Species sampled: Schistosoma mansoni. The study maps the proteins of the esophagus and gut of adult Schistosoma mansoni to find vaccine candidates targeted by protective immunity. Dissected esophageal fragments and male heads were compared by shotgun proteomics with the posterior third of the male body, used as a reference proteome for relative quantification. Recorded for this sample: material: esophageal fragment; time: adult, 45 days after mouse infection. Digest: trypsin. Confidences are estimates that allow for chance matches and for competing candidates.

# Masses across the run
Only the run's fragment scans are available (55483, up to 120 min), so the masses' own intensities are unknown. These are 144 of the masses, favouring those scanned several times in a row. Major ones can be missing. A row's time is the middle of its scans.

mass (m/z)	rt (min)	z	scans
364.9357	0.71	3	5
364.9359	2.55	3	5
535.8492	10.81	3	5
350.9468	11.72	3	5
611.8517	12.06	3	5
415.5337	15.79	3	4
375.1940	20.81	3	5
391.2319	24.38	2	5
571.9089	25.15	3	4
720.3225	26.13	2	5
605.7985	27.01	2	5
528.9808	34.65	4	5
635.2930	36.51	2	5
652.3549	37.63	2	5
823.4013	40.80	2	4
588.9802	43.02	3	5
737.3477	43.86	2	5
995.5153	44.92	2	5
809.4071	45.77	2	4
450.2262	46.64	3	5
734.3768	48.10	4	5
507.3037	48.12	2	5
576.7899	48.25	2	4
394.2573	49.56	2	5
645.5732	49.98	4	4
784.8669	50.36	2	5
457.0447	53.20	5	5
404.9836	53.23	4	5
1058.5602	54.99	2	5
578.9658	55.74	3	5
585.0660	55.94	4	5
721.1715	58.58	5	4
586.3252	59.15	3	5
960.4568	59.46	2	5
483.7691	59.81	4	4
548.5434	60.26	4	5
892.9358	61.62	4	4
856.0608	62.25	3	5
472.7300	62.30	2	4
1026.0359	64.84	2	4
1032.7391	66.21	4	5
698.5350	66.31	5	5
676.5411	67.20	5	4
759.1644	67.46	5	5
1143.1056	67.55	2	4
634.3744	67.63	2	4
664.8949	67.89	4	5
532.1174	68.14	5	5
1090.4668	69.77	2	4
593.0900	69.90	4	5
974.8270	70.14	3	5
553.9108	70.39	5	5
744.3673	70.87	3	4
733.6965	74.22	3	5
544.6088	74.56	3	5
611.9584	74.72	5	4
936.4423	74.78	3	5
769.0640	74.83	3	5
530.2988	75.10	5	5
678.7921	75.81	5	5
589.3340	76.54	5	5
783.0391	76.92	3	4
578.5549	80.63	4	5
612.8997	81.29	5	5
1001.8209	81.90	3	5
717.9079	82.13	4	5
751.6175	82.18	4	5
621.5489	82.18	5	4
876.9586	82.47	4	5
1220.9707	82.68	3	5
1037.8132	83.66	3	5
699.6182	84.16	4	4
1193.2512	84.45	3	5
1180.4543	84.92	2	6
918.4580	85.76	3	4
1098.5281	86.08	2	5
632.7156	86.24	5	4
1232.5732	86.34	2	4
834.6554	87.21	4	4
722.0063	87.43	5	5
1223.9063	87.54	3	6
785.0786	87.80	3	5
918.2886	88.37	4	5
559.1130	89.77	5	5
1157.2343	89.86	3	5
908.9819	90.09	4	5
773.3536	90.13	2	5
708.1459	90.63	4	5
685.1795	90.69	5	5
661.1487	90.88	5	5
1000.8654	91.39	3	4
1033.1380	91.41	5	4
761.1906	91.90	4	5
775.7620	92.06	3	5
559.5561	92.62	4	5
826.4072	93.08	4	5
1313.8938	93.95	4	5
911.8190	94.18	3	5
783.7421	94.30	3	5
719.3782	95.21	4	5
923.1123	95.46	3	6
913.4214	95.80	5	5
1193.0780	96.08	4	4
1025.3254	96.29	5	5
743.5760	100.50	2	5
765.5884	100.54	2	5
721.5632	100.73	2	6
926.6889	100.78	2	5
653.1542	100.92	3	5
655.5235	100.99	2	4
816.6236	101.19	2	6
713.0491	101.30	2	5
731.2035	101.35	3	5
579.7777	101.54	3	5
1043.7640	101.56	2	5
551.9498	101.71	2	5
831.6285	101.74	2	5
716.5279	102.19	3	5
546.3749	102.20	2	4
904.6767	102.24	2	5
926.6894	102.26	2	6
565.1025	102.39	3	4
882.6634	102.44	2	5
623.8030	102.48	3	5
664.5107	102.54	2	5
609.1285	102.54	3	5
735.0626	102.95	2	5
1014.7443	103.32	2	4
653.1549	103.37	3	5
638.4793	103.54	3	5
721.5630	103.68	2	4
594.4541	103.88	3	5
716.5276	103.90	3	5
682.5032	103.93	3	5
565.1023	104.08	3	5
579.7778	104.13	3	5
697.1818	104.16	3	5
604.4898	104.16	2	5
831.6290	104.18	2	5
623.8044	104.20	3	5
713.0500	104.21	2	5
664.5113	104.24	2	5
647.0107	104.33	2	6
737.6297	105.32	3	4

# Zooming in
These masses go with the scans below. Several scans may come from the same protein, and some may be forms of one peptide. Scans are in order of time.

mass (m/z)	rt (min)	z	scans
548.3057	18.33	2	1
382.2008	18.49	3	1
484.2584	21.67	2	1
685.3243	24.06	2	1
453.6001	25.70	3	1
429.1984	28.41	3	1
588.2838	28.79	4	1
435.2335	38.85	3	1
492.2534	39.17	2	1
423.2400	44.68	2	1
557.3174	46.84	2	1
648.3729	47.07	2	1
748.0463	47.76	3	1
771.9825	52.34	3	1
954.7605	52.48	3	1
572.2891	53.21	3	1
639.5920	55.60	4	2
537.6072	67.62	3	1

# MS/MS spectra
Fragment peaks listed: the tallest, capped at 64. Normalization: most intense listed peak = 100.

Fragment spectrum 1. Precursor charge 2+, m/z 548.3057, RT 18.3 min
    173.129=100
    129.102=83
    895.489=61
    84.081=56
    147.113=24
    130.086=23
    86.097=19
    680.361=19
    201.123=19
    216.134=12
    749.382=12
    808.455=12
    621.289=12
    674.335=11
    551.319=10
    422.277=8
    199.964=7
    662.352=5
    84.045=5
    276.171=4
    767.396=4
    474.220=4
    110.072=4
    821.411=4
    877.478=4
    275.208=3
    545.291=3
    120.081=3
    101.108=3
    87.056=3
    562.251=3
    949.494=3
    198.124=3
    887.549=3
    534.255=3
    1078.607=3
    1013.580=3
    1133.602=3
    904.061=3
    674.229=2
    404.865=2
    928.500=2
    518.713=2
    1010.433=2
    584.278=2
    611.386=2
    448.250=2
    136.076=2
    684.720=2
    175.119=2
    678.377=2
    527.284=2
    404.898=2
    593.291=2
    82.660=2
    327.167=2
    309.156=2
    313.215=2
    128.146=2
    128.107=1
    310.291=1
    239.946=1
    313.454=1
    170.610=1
Assigned peaks: y1 at 147.113 | y2 at 275.208 | y3 at 422.277 | y4 at 551.319 | y5 at 680.361 | y6 at 808.455 | y7 at 895.489 | y7(2+) at 448.250 | b2 at 201.123 | b5 at 545.291 | b6 at 674.335 | b7 at 821.411 | b8 at 949.494 | y1-H2O at 129.102 | y1-NH3 at 130.086 | y5-H2O at 662.352 | y7-H2O at 877.478 | b5-H2O at 527.284 | a2 at 173.129 | internal SK-H2O at 198.124 | internal SK at 216.134 | internal FK at 276.171 | internal SKEE at 474.220 | internal KEEF at 534.255 | immonium E-H2O at 84.045 | immonium K-NH3 at 84.081 | immonium L/I at 86.097 | immonium K at 101.108 | immonium F at 120.081
Peptide candidates:
* SLSKEEFKK	0.99

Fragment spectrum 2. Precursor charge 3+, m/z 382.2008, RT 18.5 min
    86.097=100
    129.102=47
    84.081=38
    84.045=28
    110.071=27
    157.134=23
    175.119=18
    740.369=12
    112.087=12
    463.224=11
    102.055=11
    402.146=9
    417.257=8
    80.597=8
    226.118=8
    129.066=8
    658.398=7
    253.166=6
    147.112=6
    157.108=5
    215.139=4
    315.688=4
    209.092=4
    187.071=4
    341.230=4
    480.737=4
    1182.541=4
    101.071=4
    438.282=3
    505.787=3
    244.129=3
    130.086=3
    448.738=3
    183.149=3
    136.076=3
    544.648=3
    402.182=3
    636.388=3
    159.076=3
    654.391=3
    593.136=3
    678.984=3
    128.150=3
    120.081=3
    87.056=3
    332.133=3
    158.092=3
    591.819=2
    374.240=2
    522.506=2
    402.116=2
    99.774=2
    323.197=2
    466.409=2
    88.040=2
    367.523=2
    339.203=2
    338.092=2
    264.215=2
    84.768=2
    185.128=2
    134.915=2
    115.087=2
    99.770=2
Assigned peaks: y1 at 175.119 | y4 at 463.224 | y8(2+) at 480.737 | b2 at 185.128 | b3 at 341.230 | b4 at 438.282 | y1-H2O at 157.108 | y1-NH3 at 158.092 | y7-CH4SO at 740.369 | y8-CH4SO(2+) at 448.738 | a2 at 157.134 | immonium L/I at 86.097 | immonium N at 87.056 | immonium R-NH3 at 112.087
Peptide candidates:
* ALRPPM(+15.99)SNSR	0.98

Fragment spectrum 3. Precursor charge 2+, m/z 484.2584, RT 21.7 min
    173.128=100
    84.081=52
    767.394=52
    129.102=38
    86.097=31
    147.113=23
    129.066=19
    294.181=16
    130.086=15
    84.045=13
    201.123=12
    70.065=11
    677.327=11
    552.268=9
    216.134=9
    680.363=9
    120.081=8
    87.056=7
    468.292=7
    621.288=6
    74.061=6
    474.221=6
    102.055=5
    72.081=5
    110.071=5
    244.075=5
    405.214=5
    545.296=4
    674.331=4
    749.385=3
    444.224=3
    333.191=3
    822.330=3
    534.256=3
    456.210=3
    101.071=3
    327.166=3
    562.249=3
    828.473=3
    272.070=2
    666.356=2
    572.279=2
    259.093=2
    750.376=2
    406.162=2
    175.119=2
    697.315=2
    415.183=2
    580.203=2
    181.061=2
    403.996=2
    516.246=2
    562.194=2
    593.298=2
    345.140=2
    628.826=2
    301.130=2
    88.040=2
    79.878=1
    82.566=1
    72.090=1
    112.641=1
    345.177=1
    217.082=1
Against scan 1, this peptide measures about 128.09 Da lighter. Recurring here: scan 1's b2, b5, b6 and y1. Shifted by that mass: that scan's y3 to 294.181 (y2 here), y5 to 552.268 (y4 here), y6 to 680.363 (y5 here), y7 to 767.394 (y6 here).
Assigned peaks: y1 at 147.113 | y2 at 294.181 | y4 at 552.268 | y5 at 680.363 | y6 at 767.394 | b2 at 201.123 | b5 at 545.296 | b6 at 674.331 | y1-H2O at 129.102 | y1-NH3 at 130.086 | y3-H2O at 405.214 | y4-H2O at 534.256 | y6-H2O at 749.385 | y6-NH3 at 750.376 | a2 at 173.128 | internal SK at 216.134 | internal EE at 259.093 | internal SKE-H2O at 327.166 | internal SKE at 345.177 | internal EEF at 406.162 | internal SKEE at 474.221 | immonium E-H2O at 84.045 | immonium K-NH3 at 84.081 | immonium L/I at 86.097 | immonium E at 102.055 | immonium F at 120.081
Peptide candidates:
* SLSKEEFK	0.99

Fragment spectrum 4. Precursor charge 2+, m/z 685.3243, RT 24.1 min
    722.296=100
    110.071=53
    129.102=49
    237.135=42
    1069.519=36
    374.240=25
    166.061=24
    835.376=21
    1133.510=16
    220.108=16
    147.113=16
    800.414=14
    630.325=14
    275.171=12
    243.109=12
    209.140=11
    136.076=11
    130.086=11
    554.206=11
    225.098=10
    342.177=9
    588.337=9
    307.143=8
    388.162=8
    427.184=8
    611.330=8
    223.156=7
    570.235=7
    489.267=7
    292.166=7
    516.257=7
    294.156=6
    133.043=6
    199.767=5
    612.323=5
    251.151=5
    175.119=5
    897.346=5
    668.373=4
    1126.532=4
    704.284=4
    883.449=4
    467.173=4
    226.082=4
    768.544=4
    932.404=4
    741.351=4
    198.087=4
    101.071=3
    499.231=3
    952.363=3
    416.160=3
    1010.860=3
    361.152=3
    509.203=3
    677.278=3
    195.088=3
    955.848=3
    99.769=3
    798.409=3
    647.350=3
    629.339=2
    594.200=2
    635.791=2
Assigned peaks: y1 at 147.113 | y2 at 307.143 | y3 at 467.173 | y4 at 554.206 | y6 at 722.296 | y7 at 835.376 | y9 at 1126.532 | b2 at 243.109 | b5 at 647.350 | y1-H2O at 129.102 | y1-NH3 at 130.086 | y6-H2O at 704.284 | b2-H2O at 225.098 | b2-NH3 at 226.082 | b3-H2O at 388.162 | b4-H2O at 516.257 | b5-H2O at 629.339 | b5-NH3 at 630.325 | b7-NH3 at 798.409 | a1 at 101.071 | internal PASC(+57.02) at 416.160 | immonium C(cam) at 133.043 | immonium Y at 136.076
Peptide candidates:
* QNYKIPASC(+57.02)C(+57.02)K isolated at M+1	0.99

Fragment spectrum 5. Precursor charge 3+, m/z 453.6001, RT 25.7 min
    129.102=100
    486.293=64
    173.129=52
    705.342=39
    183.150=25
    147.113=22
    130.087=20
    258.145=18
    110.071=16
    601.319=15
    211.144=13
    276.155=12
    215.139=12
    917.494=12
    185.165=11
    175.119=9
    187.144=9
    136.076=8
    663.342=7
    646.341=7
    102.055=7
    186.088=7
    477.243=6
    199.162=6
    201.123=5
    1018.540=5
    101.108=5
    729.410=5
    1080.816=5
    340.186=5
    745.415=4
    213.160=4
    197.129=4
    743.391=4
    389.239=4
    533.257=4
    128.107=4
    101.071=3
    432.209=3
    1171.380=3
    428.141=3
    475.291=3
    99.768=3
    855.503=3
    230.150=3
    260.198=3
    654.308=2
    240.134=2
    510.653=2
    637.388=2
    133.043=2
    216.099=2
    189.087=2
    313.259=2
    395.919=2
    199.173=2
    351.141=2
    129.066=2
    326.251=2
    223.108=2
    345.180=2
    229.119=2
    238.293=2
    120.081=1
Assigned peaks: y1 at 147.113 | y2 at 276.155 | y3 at 389.239 | y4 at 486.293 | y5 at 601.319 | y6 at 729.410 | y8 at 917.494 | y9 at 1018.540 | y9(3+) at 340.186 | y1-H2O at 129.102 | y1-NH3 at 130.087 | y2-H2O at 258.145 | b2-NH3 at 211.144 | a1 at 101.108 | a3 at 313.259 | internal STKD at 432.209 | immonium E at 102.055
Peptide candidates:
* KVLTSTKDPLEK	0.99

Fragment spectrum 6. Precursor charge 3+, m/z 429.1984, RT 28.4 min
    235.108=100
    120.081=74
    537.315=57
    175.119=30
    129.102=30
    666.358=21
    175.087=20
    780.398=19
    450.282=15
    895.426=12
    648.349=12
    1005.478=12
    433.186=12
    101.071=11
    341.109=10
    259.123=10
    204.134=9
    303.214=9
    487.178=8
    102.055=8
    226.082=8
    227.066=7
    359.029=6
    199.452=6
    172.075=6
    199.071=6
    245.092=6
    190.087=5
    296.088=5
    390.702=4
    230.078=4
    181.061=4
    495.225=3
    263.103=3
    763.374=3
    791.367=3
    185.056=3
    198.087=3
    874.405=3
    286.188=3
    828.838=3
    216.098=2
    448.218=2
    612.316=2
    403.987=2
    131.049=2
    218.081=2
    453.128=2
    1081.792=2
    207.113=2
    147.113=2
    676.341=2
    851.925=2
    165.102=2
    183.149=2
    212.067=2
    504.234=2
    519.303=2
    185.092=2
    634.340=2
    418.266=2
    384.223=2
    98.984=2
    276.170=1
Assigned peaks: y1 at 175.119 | y2 at 303.214 | y3 at 450.282 | y4 at 537.315 | y5 at 666.358 | y6 at 780.398 | y6(2+) at 390.702 | y7 at 895.426 | y7(2+) at 448.218 | b2 at 263.103 | y2-NH3 at 286.188 | y4-H2O at 519.303 | y5-H2O at 648.349 | y6-NH3 at 763.374 | y8-H2O at 1005.478 | b2-H2O at 245.092 | a2 at 235.108 | internal DN at 230.078 | internal FK at 276.170 | internal QDNE at 487.178 | immonium Q at 101.071 | immonium E at 102.055 | immonium F at 120.081
Peptide candidates:
* DFQDNESFKR	0.99

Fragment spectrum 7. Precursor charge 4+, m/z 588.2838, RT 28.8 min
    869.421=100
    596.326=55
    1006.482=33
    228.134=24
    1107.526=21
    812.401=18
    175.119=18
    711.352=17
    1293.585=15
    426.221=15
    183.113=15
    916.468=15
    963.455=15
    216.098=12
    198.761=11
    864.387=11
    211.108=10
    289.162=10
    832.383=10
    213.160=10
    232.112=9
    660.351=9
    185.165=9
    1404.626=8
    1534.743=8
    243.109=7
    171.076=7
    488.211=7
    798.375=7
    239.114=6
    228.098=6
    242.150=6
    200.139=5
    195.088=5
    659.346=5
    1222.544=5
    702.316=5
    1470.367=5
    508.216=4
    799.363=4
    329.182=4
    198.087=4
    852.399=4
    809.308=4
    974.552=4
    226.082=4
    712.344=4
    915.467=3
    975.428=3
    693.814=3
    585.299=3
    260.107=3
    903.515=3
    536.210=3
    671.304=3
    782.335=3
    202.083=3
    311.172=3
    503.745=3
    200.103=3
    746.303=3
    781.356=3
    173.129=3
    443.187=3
Assigned peaks: y1 at 175.119 | y2 at 289.162 | y3 at 426.221 | y5 at 596.326 | y6 at 711.352 | y7 at 812.401 | y8 at 869.421 | y9 at 1006.482 | y9(2+) at 503.745 | y10 at 1107.526 | y11 at 1222.544 | y12 at 1293.585 | y14 at 1534.743 | b2 at 228.134 | b3 at 329.182 | y8-NH3 at 852.399 | y13-NH3 at 1404.626 | b2-NH3 at 211.108 | b3-H2O at 311.172 | b7-NH3 at 671.304 | b8-H2O at 798.375 | b8-NH3 at 799.363 | a2 at 200.139 | internal HG at 195.088 | internal NT-H2O at 198.087 | internal QA at 200.103 | internal NT at 216.098 | internal TH at 239.114 | internal QI at 242.150 | internal NQ at 243.109
Peptide candidates:
* LNTSGTNQIQADTHGTDGLHNR	0.99

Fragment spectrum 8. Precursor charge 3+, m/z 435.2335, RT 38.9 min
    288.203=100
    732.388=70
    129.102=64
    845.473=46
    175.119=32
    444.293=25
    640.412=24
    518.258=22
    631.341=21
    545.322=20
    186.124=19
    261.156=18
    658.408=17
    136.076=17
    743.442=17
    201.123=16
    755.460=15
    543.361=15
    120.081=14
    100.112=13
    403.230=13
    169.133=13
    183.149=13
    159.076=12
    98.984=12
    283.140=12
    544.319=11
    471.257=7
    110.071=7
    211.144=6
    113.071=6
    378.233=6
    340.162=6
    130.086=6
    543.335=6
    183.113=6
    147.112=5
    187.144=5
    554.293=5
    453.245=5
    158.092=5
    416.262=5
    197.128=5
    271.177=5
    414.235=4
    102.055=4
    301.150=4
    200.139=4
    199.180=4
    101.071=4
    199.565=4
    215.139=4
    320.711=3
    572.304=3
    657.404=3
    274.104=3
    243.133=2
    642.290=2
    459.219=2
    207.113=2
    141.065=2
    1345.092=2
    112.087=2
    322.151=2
Assigned peaks: y1 at 175.119 | y2 at 288.203 | y3 at 403.230 | y4 at 518.258 | y5 at 631.341 | y6 at 732.388 | y7 at 845.473 | b2 at 159.076 | b3 at 274.104 | b5 at 459.219 | b6 at 572.304 | y1-NH3 at 158.092 | y2-NH3 at 271.177 | y7-H2O(2+) at 414.235 | b2-H2O at 141.065 | b6-H2O at 554.293 | internal GK at 186.124 | internal IT-CO at 187.144 | internal IT-H2O at 197.128 | internal IT at 215.139 | internal DGK at 301.150 | immonium R-NH3 at 112.087
Peptide candidates:
* TGDGKITLDDLR	0.99

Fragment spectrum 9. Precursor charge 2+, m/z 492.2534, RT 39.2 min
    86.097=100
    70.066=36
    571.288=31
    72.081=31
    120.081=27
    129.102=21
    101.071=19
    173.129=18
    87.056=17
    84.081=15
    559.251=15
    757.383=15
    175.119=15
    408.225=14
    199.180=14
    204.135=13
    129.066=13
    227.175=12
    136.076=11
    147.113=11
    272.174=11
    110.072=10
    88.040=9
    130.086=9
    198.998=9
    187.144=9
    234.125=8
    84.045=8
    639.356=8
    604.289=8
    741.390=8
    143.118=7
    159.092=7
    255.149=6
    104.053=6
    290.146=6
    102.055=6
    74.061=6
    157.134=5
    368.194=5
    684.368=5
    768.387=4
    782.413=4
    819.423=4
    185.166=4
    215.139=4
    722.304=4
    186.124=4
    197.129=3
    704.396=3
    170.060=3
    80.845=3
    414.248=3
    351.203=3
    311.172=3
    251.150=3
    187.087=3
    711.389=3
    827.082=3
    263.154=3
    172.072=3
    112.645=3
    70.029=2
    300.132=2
Assigned peaks: y1 at 147.113 | y2 at 204.135 | y3 at 351.203 | y4 at 408.225 | y5 at 571.288 | y6 at 684.368 | y7 at 741.390 | b2 at 129.066 | b4 at 300.132 | y1-H2O at 129.102 | y1-NH3 at 130.086 | y2-H2O at 186.124 | b6-NH3 at 559.251 | a2 at 101.071 | internal NG at 172.072 | immonium K-NH3 at 84.081 | immonium L/I at 86.097 | immonium N at 87.056 | immonium F at 120.081 | immonium Y at 136.076
Peptide candidates:
* GANGIYGFGK	0.99

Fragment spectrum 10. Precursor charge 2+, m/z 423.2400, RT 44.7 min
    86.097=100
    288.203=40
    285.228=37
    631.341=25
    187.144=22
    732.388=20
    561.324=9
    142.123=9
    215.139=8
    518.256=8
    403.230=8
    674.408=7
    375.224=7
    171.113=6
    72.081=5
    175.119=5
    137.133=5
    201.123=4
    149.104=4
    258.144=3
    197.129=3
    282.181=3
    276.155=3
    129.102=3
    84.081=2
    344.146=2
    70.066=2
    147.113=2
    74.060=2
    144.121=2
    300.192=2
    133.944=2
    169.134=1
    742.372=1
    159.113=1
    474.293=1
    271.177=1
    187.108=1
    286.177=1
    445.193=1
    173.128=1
Against scan 8, this peptide measures about 458.21 Da lighter. The peaks in common include scan 8's y1, y2, y3, y4, y5 and y6.
Assigned peaks: y1 at 175.119 | y2 at 288.203 | y3 at 403.230 | y4 at 518.256 | y5 at 631.341 | y6 at 732.388 | b2 at 215.139 | y2-NH3 at 271.177 | b2-H2O at 197.129 | a2 at 187.144 | internal LDD at 344.146 | internal TLDD at 445.193 | immonium T at 74.060 | immonium L/I at 86.097
Peptide candidates:
* ITLDDLR	0.99

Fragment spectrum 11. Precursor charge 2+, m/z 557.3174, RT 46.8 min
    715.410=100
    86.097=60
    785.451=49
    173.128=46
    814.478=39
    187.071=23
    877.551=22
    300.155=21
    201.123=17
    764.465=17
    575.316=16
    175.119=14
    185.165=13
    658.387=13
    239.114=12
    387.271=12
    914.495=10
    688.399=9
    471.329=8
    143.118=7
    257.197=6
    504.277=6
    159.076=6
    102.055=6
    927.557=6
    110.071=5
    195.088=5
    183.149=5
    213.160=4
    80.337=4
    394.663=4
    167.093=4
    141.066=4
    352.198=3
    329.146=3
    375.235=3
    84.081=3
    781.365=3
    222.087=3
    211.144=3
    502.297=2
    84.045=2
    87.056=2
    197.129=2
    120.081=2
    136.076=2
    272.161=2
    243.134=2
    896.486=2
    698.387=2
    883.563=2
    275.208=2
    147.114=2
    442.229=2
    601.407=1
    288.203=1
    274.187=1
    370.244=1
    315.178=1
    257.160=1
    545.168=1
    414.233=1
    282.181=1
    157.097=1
Assigned peaks: y1 at 175.119 | y2 at 274.187 | y3 at 387.271 | y4 at 502.297 | y6 at 658.387 | y7 at 715.410 | y8 at 814.478 | y9 at 927.557 | b2 at 187.071 | b3 at 300.155 | y2-NH3 at 257.160 | y3-NH3 at 370.244 | y7-NH3 at 698.387 | a2 at 159.076 | a3 at 272.161 | internal VG at 157.097 | internal LV-CO at 185.165 | internal LV at 213.160 | internal EL at 243.134 | internal GGVD at 329.146 | immonium E-H2O at 84.045 | immonium L/I at 86.097 | immonium E at 102.055
Peptide candidates:
* GELVGGVDIVR	0.99

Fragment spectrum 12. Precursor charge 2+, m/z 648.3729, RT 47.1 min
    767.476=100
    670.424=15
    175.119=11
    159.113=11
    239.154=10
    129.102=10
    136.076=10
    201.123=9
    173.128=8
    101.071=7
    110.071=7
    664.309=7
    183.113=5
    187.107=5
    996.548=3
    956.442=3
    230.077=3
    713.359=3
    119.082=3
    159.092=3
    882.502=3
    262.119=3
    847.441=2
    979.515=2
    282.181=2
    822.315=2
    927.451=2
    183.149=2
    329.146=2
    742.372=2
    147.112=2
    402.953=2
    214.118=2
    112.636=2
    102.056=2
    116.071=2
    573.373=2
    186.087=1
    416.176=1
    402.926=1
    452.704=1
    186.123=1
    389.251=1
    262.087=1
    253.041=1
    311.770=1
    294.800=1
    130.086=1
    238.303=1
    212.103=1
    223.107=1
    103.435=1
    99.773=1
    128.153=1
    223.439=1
Assigned peaks: y1 at 175.119 | y3 at 389.251 | y5 at 573.373 | y6 at 670.424 | y7 at 767.476 | y8 at 882.502 | y9 at 996.548 | b2 at 201.123 | y9-NH3 at 979.515 | b2-H2O at 183.113 | b3-H2O at 282.181 | a2 at 173.128 | internal SV-CO at 159.113 | internal VN-CO at 186.123 | internal SV at 187.107 | internal VN at 214.118 | internal ND at 230.077 | internal VND at 329.146 | internal SVND at 416.176
Peptide candidates:
* ISVNDPPIATIR	0.99

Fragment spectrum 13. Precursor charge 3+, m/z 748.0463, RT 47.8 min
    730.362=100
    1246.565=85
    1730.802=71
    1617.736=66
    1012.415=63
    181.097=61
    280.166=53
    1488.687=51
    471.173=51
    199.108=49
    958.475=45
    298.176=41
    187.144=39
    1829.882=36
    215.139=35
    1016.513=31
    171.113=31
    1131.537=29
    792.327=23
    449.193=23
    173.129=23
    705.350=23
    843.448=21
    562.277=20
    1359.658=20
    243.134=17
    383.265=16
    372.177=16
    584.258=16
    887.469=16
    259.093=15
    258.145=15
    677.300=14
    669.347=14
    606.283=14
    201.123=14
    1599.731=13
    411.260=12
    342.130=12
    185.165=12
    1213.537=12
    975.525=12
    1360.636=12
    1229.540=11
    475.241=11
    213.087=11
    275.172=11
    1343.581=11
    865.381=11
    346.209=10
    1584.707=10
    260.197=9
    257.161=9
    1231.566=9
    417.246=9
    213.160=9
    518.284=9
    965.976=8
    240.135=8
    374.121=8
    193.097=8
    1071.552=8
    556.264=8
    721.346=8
Assigned peaks: y2 at 275.172 | y3 at 346.209 | y4 at 417.246 | y8 at 887.469 | y9 at 1016.513 | y10 at 1131.537 | y11 at 1246.565 | y12 at 1359.658 | y13 at 1488.687 | y14 at 1617.736 | y16 at 1829.882 | y17(2+) at 965.976 | b2 at 215.139 | y2-H2O at 257.161 | y2-NH3 at 258.145 | y11-NH3 at 1229.540 | y14-H2O at 1599.731 | a2 at 187.144 | internal PTV-H2O at 280.166 | internal PTV at 298.176 | internal IEE at 372.177 | internal PTVI at 411.260 | internal PTVIEE at 669.347
Peptide candidates:
* ITPTVIEEIDDENAREAAQK	0.99
Likely also present: SIHHMVC(+57.02)M(+15.99)C(+57.02)LDIPDEEIK, 3+, precursor 748.34. Ions: b2 at 201.123 | y2 at 260.197 | b4 at 475.241 | y4 at 518.284 | b5 at 606.283 | b6 at 705.350 | y6 at 730.362 | y7 at 843.448 | b7 at 865.381 | y8 at 958.475 | b8 at 1012.415 | y9 at 1071.552

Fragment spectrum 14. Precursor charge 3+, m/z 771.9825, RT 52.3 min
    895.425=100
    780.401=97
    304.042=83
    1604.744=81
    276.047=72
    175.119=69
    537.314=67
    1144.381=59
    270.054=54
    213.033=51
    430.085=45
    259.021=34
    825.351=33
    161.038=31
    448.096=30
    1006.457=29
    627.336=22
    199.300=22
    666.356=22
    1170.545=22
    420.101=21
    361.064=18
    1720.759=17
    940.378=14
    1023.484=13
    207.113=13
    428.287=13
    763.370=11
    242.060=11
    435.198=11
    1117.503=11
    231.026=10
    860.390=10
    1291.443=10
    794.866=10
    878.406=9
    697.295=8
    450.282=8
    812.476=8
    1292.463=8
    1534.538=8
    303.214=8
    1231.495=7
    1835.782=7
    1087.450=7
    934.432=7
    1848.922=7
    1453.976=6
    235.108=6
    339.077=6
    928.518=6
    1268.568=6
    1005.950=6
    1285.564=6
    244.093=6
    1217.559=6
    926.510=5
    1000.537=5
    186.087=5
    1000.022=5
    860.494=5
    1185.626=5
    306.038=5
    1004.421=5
Assigned peaks: none made
Peptide candidates: no peptide assigned

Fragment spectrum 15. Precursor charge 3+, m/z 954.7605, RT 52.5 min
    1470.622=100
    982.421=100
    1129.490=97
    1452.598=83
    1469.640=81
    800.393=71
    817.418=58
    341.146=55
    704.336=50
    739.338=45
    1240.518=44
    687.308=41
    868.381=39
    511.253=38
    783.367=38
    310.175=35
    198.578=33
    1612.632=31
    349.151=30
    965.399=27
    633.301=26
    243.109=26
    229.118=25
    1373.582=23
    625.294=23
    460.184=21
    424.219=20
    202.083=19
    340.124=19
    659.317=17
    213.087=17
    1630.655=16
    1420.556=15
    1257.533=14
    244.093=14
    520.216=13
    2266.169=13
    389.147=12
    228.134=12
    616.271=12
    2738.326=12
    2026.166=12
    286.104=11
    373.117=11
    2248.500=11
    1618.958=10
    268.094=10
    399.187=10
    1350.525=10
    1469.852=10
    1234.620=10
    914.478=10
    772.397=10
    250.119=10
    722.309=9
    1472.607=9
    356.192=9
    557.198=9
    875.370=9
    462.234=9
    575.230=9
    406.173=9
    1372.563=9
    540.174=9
Assigned peaks: y2 at 310.175 | y3 at 424.219 | y4 at 511.253 | y5 at 625.294 | y6 at 739.338 | y7 at 868.381 | y8 at 982.421 | y9 at 1129.490 | y11 at 1372.563 | y12 at 1469.640 | b2 at 228.134 | b3 at 356.192 | b5 at 633.301 | b6 at 704.336 | b7 at 817.418 | y6-NH3 at 722.309 | y8-NH3 at 965.399 | y10-NH3 at 1240.518 | y12-NH3 at 1452.598 | y13-NH3 at 1612.632 | b5-NH3 at 616.271 | b6-NH3 at 687.308 | b7-NH3 at 800.393 | internal NS at 202.083 | internal PD at 213.087 | internal ID at 229.118 | internal NQ at 243.109 | internal DQ at 244.093 | internal PDQ at 341.146 | internal NYA at 349.151 | internal C(+57.02)PD at 373.117 | internal QNY at 406.173 | internal NYAI at 462.234 | internal NQNY at 520.216
Peptide candidates:
* LNQNYAIIDSTC(+57.02)PDQFNENNSNYK	0.99

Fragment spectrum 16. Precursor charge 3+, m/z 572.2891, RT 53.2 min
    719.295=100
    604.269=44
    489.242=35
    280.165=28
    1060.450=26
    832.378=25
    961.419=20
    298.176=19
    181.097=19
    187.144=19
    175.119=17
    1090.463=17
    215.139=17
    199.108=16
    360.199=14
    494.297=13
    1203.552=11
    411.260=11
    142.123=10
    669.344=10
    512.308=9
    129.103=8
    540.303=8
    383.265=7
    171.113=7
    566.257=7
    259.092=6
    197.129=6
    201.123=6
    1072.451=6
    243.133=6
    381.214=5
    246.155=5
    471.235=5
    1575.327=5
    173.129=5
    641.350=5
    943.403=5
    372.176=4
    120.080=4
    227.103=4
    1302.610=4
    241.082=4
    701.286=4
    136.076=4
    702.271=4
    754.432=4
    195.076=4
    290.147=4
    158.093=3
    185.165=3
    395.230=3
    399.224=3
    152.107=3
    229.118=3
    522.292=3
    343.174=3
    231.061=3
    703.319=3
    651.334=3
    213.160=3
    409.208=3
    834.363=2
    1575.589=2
Relative to scan 13, this peptide measures about 527.27 Da lighter. Recurring here: that scan's b2. Moved by the same mass: scan 13's y8 to 360.199 (y3 here), y9 to 489.242 (y4 here), y10 to 604.269 (y5 here), y11 to 719.295 (y6 here), y12 to 832.378 (y7 here).
Assigned peaks: y1 at 175.119 | y2 at 246.155 | y3 at 360.199 | y4 at 489.242 | y5 at 604.269 | y6 at 719.295 | y7 at 832.378 | y8 at 961.419 | y9 at 1090.463 | y10 at 1203.552 | y11 at 1302.610 | b2 at 215.139 | b5 at 512.308 | b7 at 754.432 | y1-NH3 at 158.093 | y3-NH3 at 343.174 | y4-H2O at 471.235 | y6-H2O at 701.286 | y6-NH3 at 702.271 | y8-H2O at 943.403 | y9-H2O at 1072.451 | b2-H2O at 197.129 | b4-H2O at 395.230 | b5-H2O at 494.297 | a2 at 187.144 | internal TP-CO at 171.113 | internal TV-CO at 173.129 | internal TP-H2O at 181.097 | internal VI-CO at 185.165 | internal TP at 199.108 | internal TV at 201.123 | internal VI at 213.160 | internal ID at 229.118 | internal DD at 231.061 | internal EE-H2O at 241.082 | internal IE at 243.133 | internal EE at 259.092 | internal PTV-H2O at 280.165 | internal PTV at 298.176 | internal IEE at 372.176 | internal TPTV at 399.224 | internal PTVI at 411.260 | internal PTVIE at 540.303 | internal PTVIEE at 669.344
Peptide candidates:
* ITPTVIEEIDDENAR	0.99

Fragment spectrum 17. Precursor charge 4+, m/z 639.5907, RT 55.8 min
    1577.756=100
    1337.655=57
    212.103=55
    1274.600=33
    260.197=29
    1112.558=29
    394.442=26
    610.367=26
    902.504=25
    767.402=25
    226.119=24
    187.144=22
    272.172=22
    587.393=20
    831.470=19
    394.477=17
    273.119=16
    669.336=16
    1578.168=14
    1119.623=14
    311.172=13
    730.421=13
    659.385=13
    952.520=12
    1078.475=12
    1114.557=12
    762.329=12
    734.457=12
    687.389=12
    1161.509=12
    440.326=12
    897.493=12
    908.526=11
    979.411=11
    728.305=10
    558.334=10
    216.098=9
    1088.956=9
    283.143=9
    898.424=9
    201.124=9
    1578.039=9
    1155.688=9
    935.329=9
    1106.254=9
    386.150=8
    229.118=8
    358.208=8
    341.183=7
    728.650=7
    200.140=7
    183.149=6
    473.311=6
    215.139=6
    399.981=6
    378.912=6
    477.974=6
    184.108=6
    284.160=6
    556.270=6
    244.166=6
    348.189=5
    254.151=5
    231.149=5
Assigned peaks: y2 at 260.197 | y4 at 473.311 | y5 at 610.367 | y8 at 952.520 | y9 at 1112.558 | y11 at 1337.655 | y11(2+) at 669.336 | b4 at 440.326 | b5 at 587.393 | b6 at 734.457 | b8 at 908.526 | b10 at 1119.623 | internal PNV at 311.172 | internal PQC(+57.02) at 386.150 | internal PQC(+57.02)DQV at 728.305
Peptide candidates:
* KLVVFFSSPNVPQC(+57.02)DQVHNVLK	0.99

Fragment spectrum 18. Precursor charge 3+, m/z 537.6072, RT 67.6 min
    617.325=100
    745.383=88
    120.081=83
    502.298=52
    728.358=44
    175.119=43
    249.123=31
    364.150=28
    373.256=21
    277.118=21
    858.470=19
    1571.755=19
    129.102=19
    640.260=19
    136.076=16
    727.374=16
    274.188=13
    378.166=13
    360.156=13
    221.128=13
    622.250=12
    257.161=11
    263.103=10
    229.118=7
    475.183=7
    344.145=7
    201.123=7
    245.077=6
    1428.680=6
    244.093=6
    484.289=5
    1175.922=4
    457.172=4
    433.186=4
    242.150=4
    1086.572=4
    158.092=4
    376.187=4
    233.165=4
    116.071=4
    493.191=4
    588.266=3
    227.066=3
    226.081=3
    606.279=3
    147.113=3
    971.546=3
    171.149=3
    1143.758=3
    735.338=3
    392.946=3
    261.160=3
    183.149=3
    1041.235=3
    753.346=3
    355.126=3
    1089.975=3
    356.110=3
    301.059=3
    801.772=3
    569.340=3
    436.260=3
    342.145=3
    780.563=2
Assigned peaks: y1 at 175.119 | y2 at 274.188 | y3 at 373.256 | y4 at 502.298 | y5 at 617.325 | y6 at 745.383 | y7 at 858.470 | y8 at 971.546 | y9 at 1086.572 | b2 at 277.118 | b3 at 378.166 | b5 at 640.260 | b6 at 753.346 | y1-NH3 at 158.092 | y2-NH3 at 257.161 | y4-H2O at 484.289 | y6-H2O at 727.374 | y6-NH3 at 728.358 | b3-H2O at 360.156 | b5-H2O at 622.250 | b6-H2O at 735.338 | a2 at 249.123 | internal DI-CO at 201.123 | internal DE-H2O at 227.066 | internal DI at 229.118 | internal LQ at 242.150 | internal QD at 244.093 | internal DE at 245.077 | internal FD at 263.103 | internal DEV at 344.145 | internal TFD at 364.150 | internal FDI at 376.187 | internal ETFD at 493.191 | immonium F at 120.081
Peptide candidates:
* FETFDILQDEVVR	0.99

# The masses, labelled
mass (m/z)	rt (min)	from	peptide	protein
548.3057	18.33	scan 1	SLSKEEFKK	Calcyphosine/tpp, putative (C4Q2F2)
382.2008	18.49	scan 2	ALRPPM(+15.99)SNSR	Calcyphosine/tpp, putative (C4Q2F2)
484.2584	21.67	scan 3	SLSKEEFK	Calcyphosine/tpp, putative (C4Q2F2)
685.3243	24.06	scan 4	QNYKIPASC(+57.02)C(+57.02)K isolated at M+1	Tetraspanin (G4VS95)
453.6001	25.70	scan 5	KVLTSTKDPLEK	Calcyphosine/tpp, putative (C4Q2F2)
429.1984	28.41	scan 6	DFQDNESFKR	Tetraspanin (G4VS95)
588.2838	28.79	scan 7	LNTSGTNQIQADTHGTDGLHNR	Putative non-canonical ubiquitin conjugating enzyme (A0A3Q0KTQ5)
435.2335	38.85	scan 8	TGDGKITLDDLR	Calcyphosine/tpp, putative (C4Q2F2)
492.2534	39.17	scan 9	GANGIYGFGK	Calcyphosine/tpp, putative (C4Q2F2)
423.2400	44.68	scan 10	ITLDDLR	Calcyphosine/tpp, putative (C4Q2F2)
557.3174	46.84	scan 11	GELVGGVDIVR	Putative glutaredoxin, grx (G4V9X6)
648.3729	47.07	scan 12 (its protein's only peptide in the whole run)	ISVNDPPIATIR	Putative translation elongation factor G (G4VTF6) (rests on one peptide)
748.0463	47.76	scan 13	ITPTVIEEIDDENAREAAQK	Tetraspanin (G4VS95)
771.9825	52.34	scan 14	unassigned	-
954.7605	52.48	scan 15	LNQNYAIIDSTC(+57.02)PDQFNENNSNYK	Putative tetraspanin-CD63 receptor (A0A3Q0KN99)
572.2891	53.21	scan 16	ITPTVIEEIDDENAR	Tetraspanin (G4VS95)
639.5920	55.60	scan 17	KLVVFFSSPNVPQC(+57.02)DQVHNVLK	Putative glutaredoxin, grx (G4V9X6)
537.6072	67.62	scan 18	FETFDILQDEVVR	Putative glutaredoxin, grx (G4V9X6)

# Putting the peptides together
- Scans 1, 2, 3, 5, 8, 9 and 10: 7 peptides of Calcyphosine/tpp, putative (C4Q2F2). These scans cover residues 17-28, 37-46, 58-66, 103-112 and 126-137 of its 208 residues.
- Scans 4, 6, 13 and 16: 4 peptides of Tetraspanin (G4VS95). These scans cover residues 42-61 and 180-200 of its 270 residues.
- Scans 11, 17 and 18: 3 peptides of Putative glutaredoxin, grx (G4V9X6). These scans cover residues 21-42, 160-172 and 191-201 of its 216 residues.